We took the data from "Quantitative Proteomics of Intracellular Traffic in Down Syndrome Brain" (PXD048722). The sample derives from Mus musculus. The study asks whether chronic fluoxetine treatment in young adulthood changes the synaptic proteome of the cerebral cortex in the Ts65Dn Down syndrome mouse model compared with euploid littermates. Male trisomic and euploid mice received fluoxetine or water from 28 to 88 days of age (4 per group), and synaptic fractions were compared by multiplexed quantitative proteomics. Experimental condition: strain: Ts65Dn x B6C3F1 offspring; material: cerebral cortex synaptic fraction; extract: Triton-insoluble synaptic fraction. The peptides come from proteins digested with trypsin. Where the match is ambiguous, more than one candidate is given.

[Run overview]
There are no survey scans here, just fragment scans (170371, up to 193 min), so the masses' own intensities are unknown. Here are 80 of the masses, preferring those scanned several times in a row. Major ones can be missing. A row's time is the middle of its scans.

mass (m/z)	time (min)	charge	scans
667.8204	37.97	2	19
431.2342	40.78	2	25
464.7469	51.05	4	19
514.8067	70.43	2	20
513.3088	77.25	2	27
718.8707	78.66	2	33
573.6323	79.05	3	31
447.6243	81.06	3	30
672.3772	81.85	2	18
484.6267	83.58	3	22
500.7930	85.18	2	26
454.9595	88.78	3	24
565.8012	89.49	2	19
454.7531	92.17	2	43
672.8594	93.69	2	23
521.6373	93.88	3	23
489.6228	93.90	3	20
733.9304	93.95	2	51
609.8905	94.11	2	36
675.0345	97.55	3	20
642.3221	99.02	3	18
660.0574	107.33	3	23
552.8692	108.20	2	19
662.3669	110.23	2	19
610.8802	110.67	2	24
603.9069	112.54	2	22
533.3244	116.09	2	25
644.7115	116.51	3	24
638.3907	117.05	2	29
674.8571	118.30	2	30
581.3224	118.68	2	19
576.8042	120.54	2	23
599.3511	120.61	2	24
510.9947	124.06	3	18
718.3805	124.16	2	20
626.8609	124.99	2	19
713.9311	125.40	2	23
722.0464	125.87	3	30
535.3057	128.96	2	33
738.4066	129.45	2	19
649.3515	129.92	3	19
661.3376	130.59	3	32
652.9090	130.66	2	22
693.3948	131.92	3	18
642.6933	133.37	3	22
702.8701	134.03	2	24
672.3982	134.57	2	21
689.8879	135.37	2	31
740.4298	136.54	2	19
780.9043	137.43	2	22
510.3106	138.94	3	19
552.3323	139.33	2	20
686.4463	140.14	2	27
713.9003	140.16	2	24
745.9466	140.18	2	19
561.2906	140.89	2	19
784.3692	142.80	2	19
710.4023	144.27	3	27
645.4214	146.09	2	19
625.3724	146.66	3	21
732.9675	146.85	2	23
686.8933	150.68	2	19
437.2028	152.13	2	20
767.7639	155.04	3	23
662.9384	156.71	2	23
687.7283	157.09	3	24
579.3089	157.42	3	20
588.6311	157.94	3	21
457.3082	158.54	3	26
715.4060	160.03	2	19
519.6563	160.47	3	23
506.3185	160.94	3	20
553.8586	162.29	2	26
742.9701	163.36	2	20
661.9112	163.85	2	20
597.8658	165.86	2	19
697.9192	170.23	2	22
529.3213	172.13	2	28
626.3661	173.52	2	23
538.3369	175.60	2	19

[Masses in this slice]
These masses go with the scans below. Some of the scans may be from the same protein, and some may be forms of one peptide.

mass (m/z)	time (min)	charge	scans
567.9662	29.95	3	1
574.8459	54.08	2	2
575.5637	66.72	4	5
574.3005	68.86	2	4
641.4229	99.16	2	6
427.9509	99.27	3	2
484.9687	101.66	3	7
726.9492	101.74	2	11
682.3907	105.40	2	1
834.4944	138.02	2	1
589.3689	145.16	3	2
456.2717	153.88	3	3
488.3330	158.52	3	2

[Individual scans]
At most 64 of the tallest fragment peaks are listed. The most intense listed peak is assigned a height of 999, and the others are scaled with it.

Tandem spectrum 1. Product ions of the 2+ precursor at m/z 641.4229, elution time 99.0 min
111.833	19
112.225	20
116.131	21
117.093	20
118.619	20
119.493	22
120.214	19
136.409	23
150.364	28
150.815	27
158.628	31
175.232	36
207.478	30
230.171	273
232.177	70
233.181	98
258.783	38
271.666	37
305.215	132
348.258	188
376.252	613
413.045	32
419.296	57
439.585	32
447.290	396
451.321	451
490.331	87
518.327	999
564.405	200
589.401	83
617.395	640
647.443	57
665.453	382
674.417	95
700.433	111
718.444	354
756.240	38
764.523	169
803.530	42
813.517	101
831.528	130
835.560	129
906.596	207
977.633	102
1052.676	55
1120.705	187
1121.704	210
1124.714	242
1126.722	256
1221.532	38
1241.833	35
Potential peptides:
  [TMTpro]-AAAVTLK[TMTpro] 0.99
Protein: Pyruvate dehydrogenase protein X component, mitochondrial (Pdhx, Q8BKZ9)
Peak assignments: 518.327 (b3) | 617.395 (b4) | 376.252 (b1) | 451.321 (y1) | 447.290 (b2) | 665.453 (y3) | 718.444 (b5) | 906.596 (y6) | 564.405 (y2) | 348.258 (a1) | 764.523 (y4) | 305.215 (tag ion) | 831.528 (b6) | 835.560 (y5) | 700.433 (b5-H2O) | 813.517 (b6-H2O) | 490.331 (a3) | 589.401 (a4) | 419.296 (a2) | 647.443 (y3-H2O) | 803.530 (a6)

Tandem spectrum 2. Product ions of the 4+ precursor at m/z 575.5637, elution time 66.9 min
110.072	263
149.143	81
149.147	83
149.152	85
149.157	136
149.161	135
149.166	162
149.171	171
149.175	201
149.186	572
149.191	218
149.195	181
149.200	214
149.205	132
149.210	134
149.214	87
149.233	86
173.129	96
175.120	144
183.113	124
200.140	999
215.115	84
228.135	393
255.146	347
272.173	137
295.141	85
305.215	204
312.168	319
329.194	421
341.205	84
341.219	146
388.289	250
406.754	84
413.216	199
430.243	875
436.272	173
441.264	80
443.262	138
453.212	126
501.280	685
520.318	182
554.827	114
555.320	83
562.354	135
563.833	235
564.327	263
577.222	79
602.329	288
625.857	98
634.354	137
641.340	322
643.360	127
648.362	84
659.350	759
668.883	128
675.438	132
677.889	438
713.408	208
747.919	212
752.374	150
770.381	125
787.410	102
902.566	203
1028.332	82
Potential peptides:
  NILEK[TMTpro]HSLDASQGTATGPR 0.99
Protein: Pyruvate dehydrogenase protein X component, mitochondrial (Pdhx, Q8BKZ9)
Peak assignments: 200.140 (a2) | 430.243 (y4) | 659.350 (y7) | 501.280 (y5) | 677.889 (b9(2+)) | 329.194 (y3) | 228.135 (b2) | 255.146 (y2-NH3) | 641.340 (y7-H2O) | 312.168 (y3-NH3) | 602.329 (y6) | 110.072 (immonium H) | 563.833 (b7(2+)) | 747.919 (b11-H2O(2+)) | 713.408 (b10(2+)) | 305.215 (tag ion) | 902.566 (b5) | 413.216 (y4-NH3) | 520.318 (b6(2+)) | 341.219 (b3) | 175.120 (y1) | 272.173 (y2) | 562.354 (int EK[TMTpro]) | 675.438 (int LEK[TMTpro]) | 668.883 (b9-H2O(2+)) | 453.212 (int HSLD) | 770.381 (y8-NH3) | 554.827 (b7-H2O(2+)) | 787.410 (y8) | 555.320 (b7-NH3(2+))

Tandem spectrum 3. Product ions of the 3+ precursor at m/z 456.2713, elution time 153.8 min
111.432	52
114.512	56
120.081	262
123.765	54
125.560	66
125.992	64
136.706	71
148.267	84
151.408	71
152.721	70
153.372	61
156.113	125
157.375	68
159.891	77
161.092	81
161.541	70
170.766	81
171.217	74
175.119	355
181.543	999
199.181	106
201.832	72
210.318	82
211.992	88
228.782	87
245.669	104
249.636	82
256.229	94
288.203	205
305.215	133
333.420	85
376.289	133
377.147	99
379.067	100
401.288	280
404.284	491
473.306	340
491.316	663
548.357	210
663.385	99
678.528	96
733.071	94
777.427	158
Potential peptides:
  [TMTpro]-VSVNDFIIR 0.99
Protein: Pyruvate dehydrogenase protein X component, mitochondrial (Pdhx, Q8BKZ9)
Peak assignments: 491.316 (b2) | 404.284 (b1) | 175.119 (y1) | 473.306 (b2-H2O) | 401.288 (y3) | 120.081 (immonium F) | 548.357 (y4) | 288.203 (y2) | 777.427 (y6) | 305.215 (tag ion) | 376.289 (a1) | 377.147 (int NDF) | 663.385 (y5)

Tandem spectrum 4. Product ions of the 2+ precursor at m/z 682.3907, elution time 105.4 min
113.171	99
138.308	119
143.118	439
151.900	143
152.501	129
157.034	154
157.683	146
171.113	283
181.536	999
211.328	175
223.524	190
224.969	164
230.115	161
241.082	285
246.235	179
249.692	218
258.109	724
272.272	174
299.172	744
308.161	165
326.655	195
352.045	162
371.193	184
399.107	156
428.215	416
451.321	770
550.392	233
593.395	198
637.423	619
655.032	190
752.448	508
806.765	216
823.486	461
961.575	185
Potential peptides:
  GIQEIADSVK[TMTpro] 0.99
Protein: Pyruvate dehydrogenase protein X component, mitochondrial (Pdhx, Q8BKZ9)
Peak assignments: 451.321 (y1) | 299.172 (b3) | 258.109 (int QE) | 637.423 (y3) | 752.448 (y4) | 823.486 (y5) | 143.118 (a2) | 428.215 (b4) | 171.113 (b2) | 550.392 (y2) | 371.193 (int IQE) | 230.115 (int QE-CO)

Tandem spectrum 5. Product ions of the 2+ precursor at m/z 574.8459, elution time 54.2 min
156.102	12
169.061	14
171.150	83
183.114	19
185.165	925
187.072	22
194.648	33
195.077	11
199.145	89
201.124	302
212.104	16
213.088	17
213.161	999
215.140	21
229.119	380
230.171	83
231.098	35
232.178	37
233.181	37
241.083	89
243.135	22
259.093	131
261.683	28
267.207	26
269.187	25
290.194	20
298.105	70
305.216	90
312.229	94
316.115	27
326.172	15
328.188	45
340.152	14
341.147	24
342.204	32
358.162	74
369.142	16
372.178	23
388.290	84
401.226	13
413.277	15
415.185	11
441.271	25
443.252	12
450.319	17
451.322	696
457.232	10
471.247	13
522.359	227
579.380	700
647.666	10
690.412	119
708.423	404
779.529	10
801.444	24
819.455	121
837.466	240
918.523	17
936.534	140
Potential peptides:
  IVVEEGAK[TMTpro] 0.99
Protein: Pyruvate dehydrogenase protein X component, mitochondrial (Pdhx, Q8BKZ9)
Peak assignments: 213.161 (b2) | 185.165 (a2) | 579.380 (y3) | 451.322 (y1) | 708.423 (y4) | 229.119 (int VE) | 201.124 (int VE-CO) | 837.466 (y5) | 522.359 (y2) | 936.534 (y6) | 259.093 (int EE) | 819.455 (y5-H2O) | 690.412 (y4-H2O) | 312.229 (b3) | 305.216 (tag ion) | 241.083 (int EE-H2O) | 199.145 (int VV) | 171.150 (int VV-CO) | 358.162 (int VEE) | 298.105 (int EEG-H2O) | 328.188 (int VVE) | 231.098 (int EE-CO) | 316.115 (int EEG) | 441.271 (b4) | 187.072 (int EG) | 918.523 (y6-H2O) | 413.277 (a4) | 340.152 (int VEE-H2O) | 169.061 (int EG-H2O) | 415.185 (int VEEG) | 457.232 (int VVEE)

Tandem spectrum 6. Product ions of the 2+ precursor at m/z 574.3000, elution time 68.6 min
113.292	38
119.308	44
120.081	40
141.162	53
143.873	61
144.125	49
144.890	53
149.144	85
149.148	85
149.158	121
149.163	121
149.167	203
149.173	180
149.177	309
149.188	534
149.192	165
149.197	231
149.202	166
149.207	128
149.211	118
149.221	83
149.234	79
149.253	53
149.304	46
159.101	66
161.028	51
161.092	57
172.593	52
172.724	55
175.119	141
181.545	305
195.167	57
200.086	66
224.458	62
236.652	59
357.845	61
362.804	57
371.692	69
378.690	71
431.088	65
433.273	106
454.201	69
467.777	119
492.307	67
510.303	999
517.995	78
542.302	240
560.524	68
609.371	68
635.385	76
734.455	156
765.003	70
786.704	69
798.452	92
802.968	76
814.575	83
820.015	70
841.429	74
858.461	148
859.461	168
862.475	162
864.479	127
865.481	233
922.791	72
Potential peptides: none found

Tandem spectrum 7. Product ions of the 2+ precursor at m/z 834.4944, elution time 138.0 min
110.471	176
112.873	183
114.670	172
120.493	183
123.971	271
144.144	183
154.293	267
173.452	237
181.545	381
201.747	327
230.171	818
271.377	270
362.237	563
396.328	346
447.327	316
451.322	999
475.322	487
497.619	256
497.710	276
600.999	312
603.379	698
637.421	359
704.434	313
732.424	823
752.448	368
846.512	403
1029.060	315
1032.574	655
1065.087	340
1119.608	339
Against scan 4, the neutral mass is about 304.21 Da heavier. Shared peaks include that scan's y1, y3 and y4. Moved by the same mass: that scan's b2 to 475.322, b3 to 603.379, b4 to 732.424.
Potential peptides:
  [TMTpro]-GIQEIADSVK[TMTpro] 0.99
Protein: Pyruvate dehydrogenase protein X component, mitochondrial (Pdhx, Q8BKZ9)
Peak assignments: 451.322 (y1) | 732.424 (b4) | 603.379 (b3) | 362.237 (b1) | 475.322 (b2) | 752.448 (y4) | 637.421 (y3) | 447.327 (a2)

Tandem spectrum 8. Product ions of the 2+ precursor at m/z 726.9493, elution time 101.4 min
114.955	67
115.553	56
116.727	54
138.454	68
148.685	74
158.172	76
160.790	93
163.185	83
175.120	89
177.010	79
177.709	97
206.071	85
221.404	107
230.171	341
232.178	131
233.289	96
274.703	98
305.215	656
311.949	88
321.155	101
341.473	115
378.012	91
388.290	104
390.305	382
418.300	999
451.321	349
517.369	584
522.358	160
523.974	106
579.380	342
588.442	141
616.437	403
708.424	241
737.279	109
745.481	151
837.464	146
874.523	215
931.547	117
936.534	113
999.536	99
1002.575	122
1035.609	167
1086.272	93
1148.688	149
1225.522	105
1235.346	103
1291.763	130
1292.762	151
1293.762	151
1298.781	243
Against scan 5, the neutral mass is about 304.21 Da heavier. Shared peaks include scan 5's y1, y2, y3, y4, y5 and y6. Shifted by that mass: that scan's b2 to 517.369, b3 to 616.437, b4 to 745.481.
Potential peptides:
  [TMTpro]-IVVEEGAK[TMTpro] 0.99
Protein: Pyruvate dehydrogenase protein X component, mitochondrial (Pdhx, Q8BKZ9)
Peak assignments: 418.300 (b1) | 305.215 (tag ion) | 517.369 (b2) | 616.437 (b3) | 390.305 (a1) | 451.321 (y1) | 579.380 (y3) | 708.424 (y4) | 874.523 (b5) | 1035.609 (y7) | 522.358 (y2) | 745.481 (b4) | 837.464 (y5) | 588.442 (a3) | 1002.575 (b7) | 931.547 (b6) | 936.534 (y6)

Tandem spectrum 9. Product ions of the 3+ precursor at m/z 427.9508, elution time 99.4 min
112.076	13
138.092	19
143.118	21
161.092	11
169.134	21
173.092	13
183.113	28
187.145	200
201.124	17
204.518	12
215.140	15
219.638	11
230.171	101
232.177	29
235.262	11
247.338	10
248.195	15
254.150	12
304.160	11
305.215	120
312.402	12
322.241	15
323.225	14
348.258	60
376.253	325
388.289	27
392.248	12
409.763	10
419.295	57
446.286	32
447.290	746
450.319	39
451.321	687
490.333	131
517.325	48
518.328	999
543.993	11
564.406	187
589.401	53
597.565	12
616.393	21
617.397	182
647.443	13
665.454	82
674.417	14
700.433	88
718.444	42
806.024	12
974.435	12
Same neutral mass as scan 1, in a different charge state and at about the same time. The peaks in common include scan 1's b1, b2, b3, b4, b5, y1, y2 and y3.
Potential peptides:
  [TMTpro]-AAAVTLK[TMTpro] 0.99
Protein: Pyruvate dehydrogenase protein X component, mitochondrial (Pdhx, Q8BKZ9)
Peak assignments: 518.328 (b3) | 447.290 (b2) | 451.321 (y1) | 376.253 (b1) | 187.145 (int TL-CO) | 564.406 (y2) | 617.397 (b4) | 490.333 (a3) | 305.215 (tag ion) | 700.433 (b5-H2O) | 665.454 (y3) | 348.258 (a1) | 419.295 (a2) | 589.401 (a4) | 718.444 (b5) | 183.113 (int VT-H2O) | 201.124 (int VT) | 215.140 (int TL) | 647.443 (y3-H2O)

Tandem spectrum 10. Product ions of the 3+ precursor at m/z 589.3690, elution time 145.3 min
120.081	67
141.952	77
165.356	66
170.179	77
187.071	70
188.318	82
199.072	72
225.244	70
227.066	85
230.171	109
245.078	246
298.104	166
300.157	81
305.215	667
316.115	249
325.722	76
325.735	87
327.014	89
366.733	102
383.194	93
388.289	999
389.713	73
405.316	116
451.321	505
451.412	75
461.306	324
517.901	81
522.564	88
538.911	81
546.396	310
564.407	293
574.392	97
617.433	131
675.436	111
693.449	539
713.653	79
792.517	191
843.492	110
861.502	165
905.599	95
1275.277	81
Potential peptides:
  EDALK[TMTpro]LVELK[TMTpro] 0.99
Protein: Pyruvate dehydrogenase protein X component, mitochondrial (Pdhx, Q8BKZ9)
Peak assignments: 305.215 (tag ion) | 693.449 (y3) | 451.321 (y1) | 546.396 (y2-H2O) | 564.407 (y2) | 316.115 (b3) | 245.078 (b2) | 792.517 (y4) | 298.104 (b3-H2O) | 861.502 (b5) | 617.433 (int ALK[TMTpro]) | 675.436 (y3-H2O) | 843.492 (b5-H2O) | 905.599 (y5) | 227.066 (b2-H2O) | 300.157 (int DAL)

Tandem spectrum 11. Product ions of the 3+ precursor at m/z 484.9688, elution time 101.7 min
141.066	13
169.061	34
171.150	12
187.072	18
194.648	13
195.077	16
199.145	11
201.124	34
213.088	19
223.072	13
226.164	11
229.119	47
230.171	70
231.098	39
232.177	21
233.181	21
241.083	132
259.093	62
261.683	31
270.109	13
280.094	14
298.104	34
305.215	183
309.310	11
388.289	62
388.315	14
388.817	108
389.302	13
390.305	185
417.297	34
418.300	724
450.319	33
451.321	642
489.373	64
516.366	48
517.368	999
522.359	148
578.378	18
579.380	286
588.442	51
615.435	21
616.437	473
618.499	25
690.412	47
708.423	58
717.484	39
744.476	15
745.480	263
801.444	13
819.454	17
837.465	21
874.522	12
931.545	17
The same neutral mass as scan 8, at another charge and at about the same time. The peaks in common include that scan's b4, b5, b6, y1, y2, y3, y4 and y5.
Potential peptides:
  [TMTpro]-IVVEEGAK[TMTpro] 0.99
Protein: Pyruvate dehydrogenase protein X component, mitochondrial (Pdhx, Q8BKZ9)
Peak assignments: 517.368 (b2) | 418.300 (b1) | 451.321 (y1) | 616.437 (b3) | 579.380 (y3) | 745.480 (b4) | 390.305 (a1) | 305.215 (tag ion) | 522.359 (y2) | 241.083 (int EE-H2O) | 489.373 (a2) | 259.093 (int EE) | 708.423 (y4) | 588.442 (a3) | 690.412 (y4-H2O) | 229.119 (int VE) | 231.098 (int EE-CO) | 717.484 (a4) | 201.124 (int VE-CO) | 169.061 (int EG-H2O) | 261.683 (y2(2+)) | 837.465 (y5) | 187.072 (int EG) | 819.454 (y5-H2O) | 931.545 (b6) | 874.522 (b5) | 171.150 (int VV-CO) | 199.145 (int VV) | 226.164 (y1(2+))

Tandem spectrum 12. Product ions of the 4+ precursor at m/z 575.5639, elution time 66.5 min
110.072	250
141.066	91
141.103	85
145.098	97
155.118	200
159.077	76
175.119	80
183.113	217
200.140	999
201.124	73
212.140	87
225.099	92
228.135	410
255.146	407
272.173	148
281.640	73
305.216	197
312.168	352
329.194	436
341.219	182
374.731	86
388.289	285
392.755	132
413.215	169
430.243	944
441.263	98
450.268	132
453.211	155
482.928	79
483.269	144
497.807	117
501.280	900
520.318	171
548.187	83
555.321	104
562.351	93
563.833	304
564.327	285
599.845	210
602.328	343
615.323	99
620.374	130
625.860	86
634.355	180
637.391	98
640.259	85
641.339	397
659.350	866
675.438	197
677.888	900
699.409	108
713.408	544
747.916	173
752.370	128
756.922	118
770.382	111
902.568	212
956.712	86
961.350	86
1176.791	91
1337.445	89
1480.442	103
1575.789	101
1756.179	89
The same precursor as scan 2 and at about the same time. Shared peaks include that scan's b10(2+), y1, y2, y3, y4, y5, y6 and y7.
Potential peptides:
  NILEK[TMTpro]HSLDASQGTATGPR 0.99
Protein: Pyruvate dehydrogenase protein X component, mitochondrial (Pdhx, Q8BKZ9)
Peak assignments: 200.140 (a2) | 430.243 (y4) | 677.888 (b9(2+)) | 501.280 (y5) | 659.350 (y7) | 713.408 (b10(2+)) | 329.194 (y3) | 228.135 (b2) | 255.146 (y2-NH3) | 641.339 (y7-H2O) | 312.168 (y3-NH3) | 602.328 (y6) | 563.833 (b7(2+)) | 110.072 (immonium H) | 183.113 (int SL-H2O) | 902.568 (b5) | 305.216 (tag ion) | 675.438 (int LEK[TMTpro]) | 341.219 (b3) | 747.916 (b11-H2O(2+)) | 520.318 (b6(2+)) | 413.215 (y4-NH3) | 453.211 (int HSLD) | 272.173 (y2) | 483.269 (y5-H2O) | 620.374 (b8(2+)) | 756.922 (b11(2+)) | 770.382 (y8-NH3) | 699.409 (int EK[TMTpro]H) | 555.321 (b7-NH3(2+)) | 562.351 (int EK[TMTpro]) | 225.099 (int HS) | 141.066 (int AS-H2O) | 175.119 (y1) | 159.077 (int AS) | 201.124 (int SL)

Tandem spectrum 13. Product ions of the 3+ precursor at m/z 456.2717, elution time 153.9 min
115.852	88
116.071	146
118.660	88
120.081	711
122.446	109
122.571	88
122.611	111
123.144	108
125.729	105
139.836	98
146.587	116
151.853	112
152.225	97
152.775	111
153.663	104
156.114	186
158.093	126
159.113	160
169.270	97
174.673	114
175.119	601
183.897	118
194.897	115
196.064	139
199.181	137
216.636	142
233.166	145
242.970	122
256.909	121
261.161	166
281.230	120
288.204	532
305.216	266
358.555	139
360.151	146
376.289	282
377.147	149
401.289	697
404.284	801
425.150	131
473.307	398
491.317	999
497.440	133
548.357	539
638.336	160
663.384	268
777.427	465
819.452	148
Same precursor as scan 3 and at about the same time. The peaks in common include scan 3's b1, b2, y1, y2, y3, y4, y5 and y6.
Potential peptides:
  [TMTpro]-VSVNDFIIR 0.99
Protein: Pyruvate dehydrogenase protein X component, mitochondrial (Pdhx, Q8BKZ9)
Peak assignments: 491.317 (b2) | 404.284 (b1) | 120.081 (immonium F) | 401.289 (y3) | 175.119 (y1) | 548.357 (y4) | 288.204 (y2) | 777.427 (y6) | 473.307 (b2-H2O) | 376.289 (a1) | 663.384 (y5) | 305.216 (tag ion) | 261.161 (int FI) | 377.147 (int NDF) | 819.452 (b5) | 233.166 (int FI-CO) | 158.093 (y1-NH3)

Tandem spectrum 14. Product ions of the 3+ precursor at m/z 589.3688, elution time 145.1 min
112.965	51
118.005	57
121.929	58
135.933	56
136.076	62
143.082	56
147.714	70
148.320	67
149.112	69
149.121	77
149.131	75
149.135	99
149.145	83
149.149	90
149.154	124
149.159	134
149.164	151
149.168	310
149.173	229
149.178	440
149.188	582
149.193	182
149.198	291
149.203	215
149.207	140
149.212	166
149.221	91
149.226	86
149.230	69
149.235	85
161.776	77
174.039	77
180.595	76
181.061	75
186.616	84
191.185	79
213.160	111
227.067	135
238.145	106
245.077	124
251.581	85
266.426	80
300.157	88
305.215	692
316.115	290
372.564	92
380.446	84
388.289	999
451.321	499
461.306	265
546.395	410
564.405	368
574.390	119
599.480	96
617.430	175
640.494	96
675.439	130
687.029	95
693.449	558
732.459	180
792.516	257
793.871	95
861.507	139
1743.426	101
Same precursor as scan 10 and at about the same time. Shared peaks include that scan's b2, b3, b5, y1, y2, y3 and y4.
Potential peptides:
  EDALK[TMTpro]LVELK[TMTpro] 0.99
Protein: Pyruvate dehydrogenase protein X component, mitochondrial (Pdhx, Q8BKZ9)
Peak assignments: 305.215 (tag ion) | 693.449 (y3) | 451.321 (y1) | 546.395 (y2-H2O) | 564.405 (y2) | 316.115 (b3) | 792.516 (y4) | 732.459 (int DALK[TMTpro]) | 617.430 (int ALK[TMTpro]) | 861.507 (b5) | 227.067 (b2-H2O) | 675.439 (y3-H2O) | 245.077 (b2) | 300.157 (int DAL)

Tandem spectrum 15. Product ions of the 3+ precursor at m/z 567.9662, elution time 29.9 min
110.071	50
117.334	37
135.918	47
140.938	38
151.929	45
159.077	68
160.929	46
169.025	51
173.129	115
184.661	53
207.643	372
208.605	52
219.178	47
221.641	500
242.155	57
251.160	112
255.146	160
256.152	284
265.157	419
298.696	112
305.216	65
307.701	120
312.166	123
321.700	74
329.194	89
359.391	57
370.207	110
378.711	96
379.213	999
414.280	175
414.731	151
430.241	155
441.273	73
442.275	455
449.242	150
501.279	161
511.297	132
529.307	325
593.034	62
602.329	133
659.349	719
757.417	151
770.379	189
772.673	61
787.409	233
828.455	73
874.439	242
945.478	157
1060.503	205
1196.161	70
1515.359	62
Compared with scan 2, the neutral mass is about 597.35 Da lighter. The peaks in common include scan 2's y3, y4, y5, y6, y7 and y8. Moved by the same mass, divided by the ion's charge: scan 2's b6(2+) to 221.641 (b1(2+) here), b7(2+) to 265.157 (b2(2+) here), b9(2+) to 379.213 (b4(2+) here), b10(2+) to 414.731 (b5(2+) here).
Potential peptides:
  [TMTpro]-HSLDASQGTATGPR 0.99
Protein: Pyruvate dehydrogenase protein X component, mitochondrial (Pdhx, Q8BKZ9)
Peak assignments: 379.213 (b4(2+)) | 659.349 (y7) | 221.641 (b1(2+)) | 442.275 (b1) | 265.157 (b2(2+)) | 529.307 (b2) | 256.152 (b2-H2O(2+)) | 874.439 (y9) | 787.409 (y8) | 1060.503 (y11) | 770.379 (y8-NH3) | 414.280 (a1) | 501.279 (y5) | 255.146 (y2-NH3) | 945.478 (y10) | 430.241 (y4) | 414.731 (b5(2+)) | 757.417 (b4) | 449.242 (b6-H2O(2+)) | 602.329 (y6) | 511.297 (b2-H2O) | 312.166 (y3-NH3) | 370.207 (b4-H2O(2+)) | 329.194 (y3) | 321.700 (b3(2+)) | 828.455 (b5) | 159.077 (int AS) | 305.216 (tag ion) | 110.071 (immonium H)

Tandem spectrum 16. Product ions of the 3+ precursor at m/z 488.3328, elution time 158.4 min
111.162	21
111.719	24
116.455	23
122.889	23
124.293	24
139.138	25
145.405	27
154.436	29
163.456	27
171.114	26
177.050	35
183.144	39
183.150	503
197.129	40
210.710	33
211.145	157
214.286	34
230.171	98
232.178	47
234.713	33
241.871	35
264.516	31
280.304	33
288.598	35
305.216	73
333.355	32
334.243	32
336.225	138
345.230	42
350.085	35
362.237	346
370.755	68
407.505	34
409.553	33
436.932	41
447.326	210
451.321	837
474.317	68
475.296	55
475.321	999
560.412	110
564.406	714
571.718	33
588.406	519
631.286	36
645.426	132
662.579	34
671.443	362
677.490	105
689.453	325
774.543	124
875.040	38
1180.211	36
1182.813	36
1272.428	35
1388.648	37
Potential peptides:
  [TMTpro]-GLITPIIK[TMTpro] 0.99
Protein: Pyruvate dehydrogenase protein X component, mitochondrial (Pdhx, Q8BKZ9)
Peak assignments: 475.321 (b2) | 451.321 (y1) | 564.406 (y2) | 588.406 (b3) | 183.150 (int PI-CO) | 671.443 (b4-H2O) | 362.237 (b1) | 689.453 (b4) | 447.326 (a2) | 211.145 (int PI) | 774.543 (y4) | 560.412 (a3) | 677.490 (y3) | 305.216 (tag ion) | 334.243 (a1)

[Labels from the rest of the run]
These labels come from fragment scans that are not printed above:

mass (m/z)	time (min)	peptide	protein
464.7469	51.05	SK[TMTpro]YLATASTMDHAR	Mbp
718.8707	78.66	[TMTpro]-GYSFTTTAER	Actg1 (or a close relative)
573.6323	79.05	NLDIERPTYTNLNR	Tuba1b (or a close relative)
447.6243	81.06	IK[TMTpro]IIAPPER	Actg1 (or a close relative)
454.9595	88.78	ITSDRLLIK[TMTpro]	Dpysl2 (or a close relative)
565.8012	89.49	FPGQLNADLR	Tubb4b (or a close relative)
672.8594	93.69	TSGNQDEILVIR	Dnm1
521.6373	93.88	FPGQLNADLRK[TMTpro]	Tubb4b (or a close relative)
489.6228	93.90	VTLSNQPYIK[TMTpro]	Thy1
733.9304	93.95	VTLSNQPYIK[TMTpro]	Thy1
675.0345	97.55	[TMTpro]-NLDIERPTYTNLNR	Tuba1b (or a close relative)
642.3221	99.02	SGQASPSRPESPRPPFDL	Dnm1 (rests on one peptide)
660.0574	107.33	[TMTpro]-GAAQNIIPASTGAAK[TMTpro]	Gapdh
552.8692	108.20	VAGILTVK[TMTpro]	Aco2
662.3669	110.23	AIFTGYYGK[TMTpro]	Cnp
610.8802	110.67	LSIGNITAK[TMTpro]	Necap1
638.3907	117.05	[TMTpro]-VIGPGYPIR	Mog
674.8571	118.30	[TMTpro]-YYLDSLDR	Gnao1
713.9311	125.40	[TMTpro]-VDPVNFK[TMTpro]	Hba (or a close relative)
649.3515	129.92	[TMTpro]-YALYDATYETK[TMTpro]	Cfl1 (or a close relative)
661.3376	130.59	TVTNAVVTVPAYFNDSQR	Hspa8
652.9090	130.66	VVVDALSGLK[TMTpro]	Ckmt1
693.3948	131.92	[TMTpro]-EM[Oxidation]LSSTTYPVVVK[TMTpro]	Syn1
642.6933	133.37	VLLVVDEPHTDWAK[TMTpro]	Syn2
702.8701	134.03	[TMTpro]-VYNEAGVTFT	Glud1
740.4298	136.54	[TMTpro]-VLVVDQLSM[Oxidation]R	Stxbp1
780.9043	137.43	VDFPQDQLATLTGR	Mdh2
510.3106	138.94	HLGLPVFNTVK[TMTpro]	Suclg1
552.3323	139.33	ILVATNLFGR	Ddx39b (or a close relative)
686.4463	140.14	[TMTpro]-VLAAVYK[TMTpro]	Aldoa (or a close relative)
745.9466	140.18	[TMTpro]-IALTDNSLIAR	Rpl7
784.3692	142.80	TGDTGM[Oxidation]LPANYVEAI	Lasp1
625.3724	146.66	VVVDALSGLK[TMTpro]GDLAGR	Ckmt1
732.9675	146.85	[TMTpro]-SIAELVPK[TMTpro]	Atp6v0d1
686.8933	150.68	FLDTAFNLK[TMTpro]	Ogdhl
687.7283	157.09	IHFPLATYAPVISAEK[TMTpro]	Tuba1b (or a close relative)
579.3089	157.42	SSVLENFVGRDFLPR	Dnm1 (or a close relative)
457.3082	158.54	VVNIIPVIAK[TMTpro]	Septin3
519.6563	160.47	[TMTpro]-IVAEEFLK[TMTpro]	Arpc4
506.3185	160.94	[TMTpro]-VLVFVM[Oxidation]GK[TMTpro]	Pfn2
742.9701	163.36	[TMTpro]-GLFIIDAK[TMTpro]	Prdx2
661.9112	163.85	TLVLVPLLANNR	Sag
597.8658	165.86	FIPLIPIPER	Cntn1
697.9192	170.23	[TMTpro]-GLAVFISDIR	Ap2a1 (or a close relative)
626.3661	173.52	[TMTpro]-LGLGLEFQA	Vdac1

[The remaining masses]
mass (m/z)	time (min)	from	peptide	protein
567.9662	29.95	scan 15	[TMTpro]-HSLDASQGTATGPR	Pdhx
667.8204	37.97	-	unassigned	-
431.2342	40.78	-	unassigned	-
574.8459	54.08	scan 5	IVVEEGAK[TMTpro]	Pdhx
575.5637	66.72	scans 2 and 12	NILEK[TMTpro]HSLDASQGTATGPR	Pdhx
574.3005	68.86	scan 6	unassigned	-
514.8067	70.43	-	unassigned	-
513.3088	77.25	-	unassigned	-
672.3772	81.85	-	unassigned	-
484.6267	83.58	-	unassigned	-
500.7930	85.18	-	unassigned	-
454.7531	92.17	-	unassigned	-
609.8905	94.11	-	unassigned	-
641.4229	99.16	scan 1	[TMTpro]-AAAVTLK[TMTpro]	Pdhx
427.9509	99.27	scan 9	[TMTpro]-AAAVTLK[TMTpro]	Pdhx
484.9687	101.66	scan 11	[TMTpro]-IVVEEGAK[TMTpro]	Pdhx
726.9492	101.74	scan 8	[TMTpro]-IVVEEGAK[TMTpro]	Pdhx
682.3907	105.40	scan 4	GIQEIADSVK[TMTpro]	Pdhx
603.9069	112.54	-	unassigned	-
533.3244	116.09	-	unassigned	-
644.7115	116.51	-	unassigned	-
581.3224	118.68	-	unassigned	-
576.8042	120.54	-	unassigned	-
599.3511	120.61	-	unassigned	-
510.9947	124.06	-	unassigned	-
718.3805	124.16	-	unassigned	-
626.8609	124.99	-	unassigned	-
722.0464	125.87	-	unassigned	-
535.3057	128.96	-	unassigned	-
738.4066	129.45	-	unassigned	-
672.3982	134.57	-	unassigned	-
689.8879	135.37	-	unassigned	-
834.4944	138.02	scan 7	[TMTpro]-GIQEIADSVK[TMTpro]	Pdhx
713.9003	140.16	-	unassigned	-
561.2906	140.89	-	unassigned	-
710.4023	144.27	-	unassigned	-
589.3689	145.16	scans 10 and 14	EDALK[TMTpro]LVELK[TMTpro]	Pdhx
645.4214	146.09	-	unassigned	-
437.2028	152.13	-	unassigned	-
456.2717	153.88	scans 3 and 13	[TMTpro]-VSVNDFIIR	Pdhx
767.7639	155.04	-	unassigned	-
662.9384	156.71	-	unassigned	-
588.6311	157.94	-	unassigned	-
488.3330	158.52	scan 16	[TMTpro]-GLITPIIK[TMTpro]	Pdhx
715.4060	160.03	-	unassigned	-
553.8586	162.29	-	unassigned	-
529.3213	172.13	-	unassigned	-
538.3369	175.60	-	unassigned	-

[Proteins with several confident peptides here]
- Scans 1, 2, 3, 4, 5, 7, 8, 9, 10, 11, 12, 13, 14, 15 and 16: 8 peptides of Pyruvate dehydrogenase protein X component, mitochondrial (Pdhx, Q8BKZ9). These scans cover residues 113-120, 190-208, 214-223, 326-341, 372-379 and 385-394 of its 501 residues.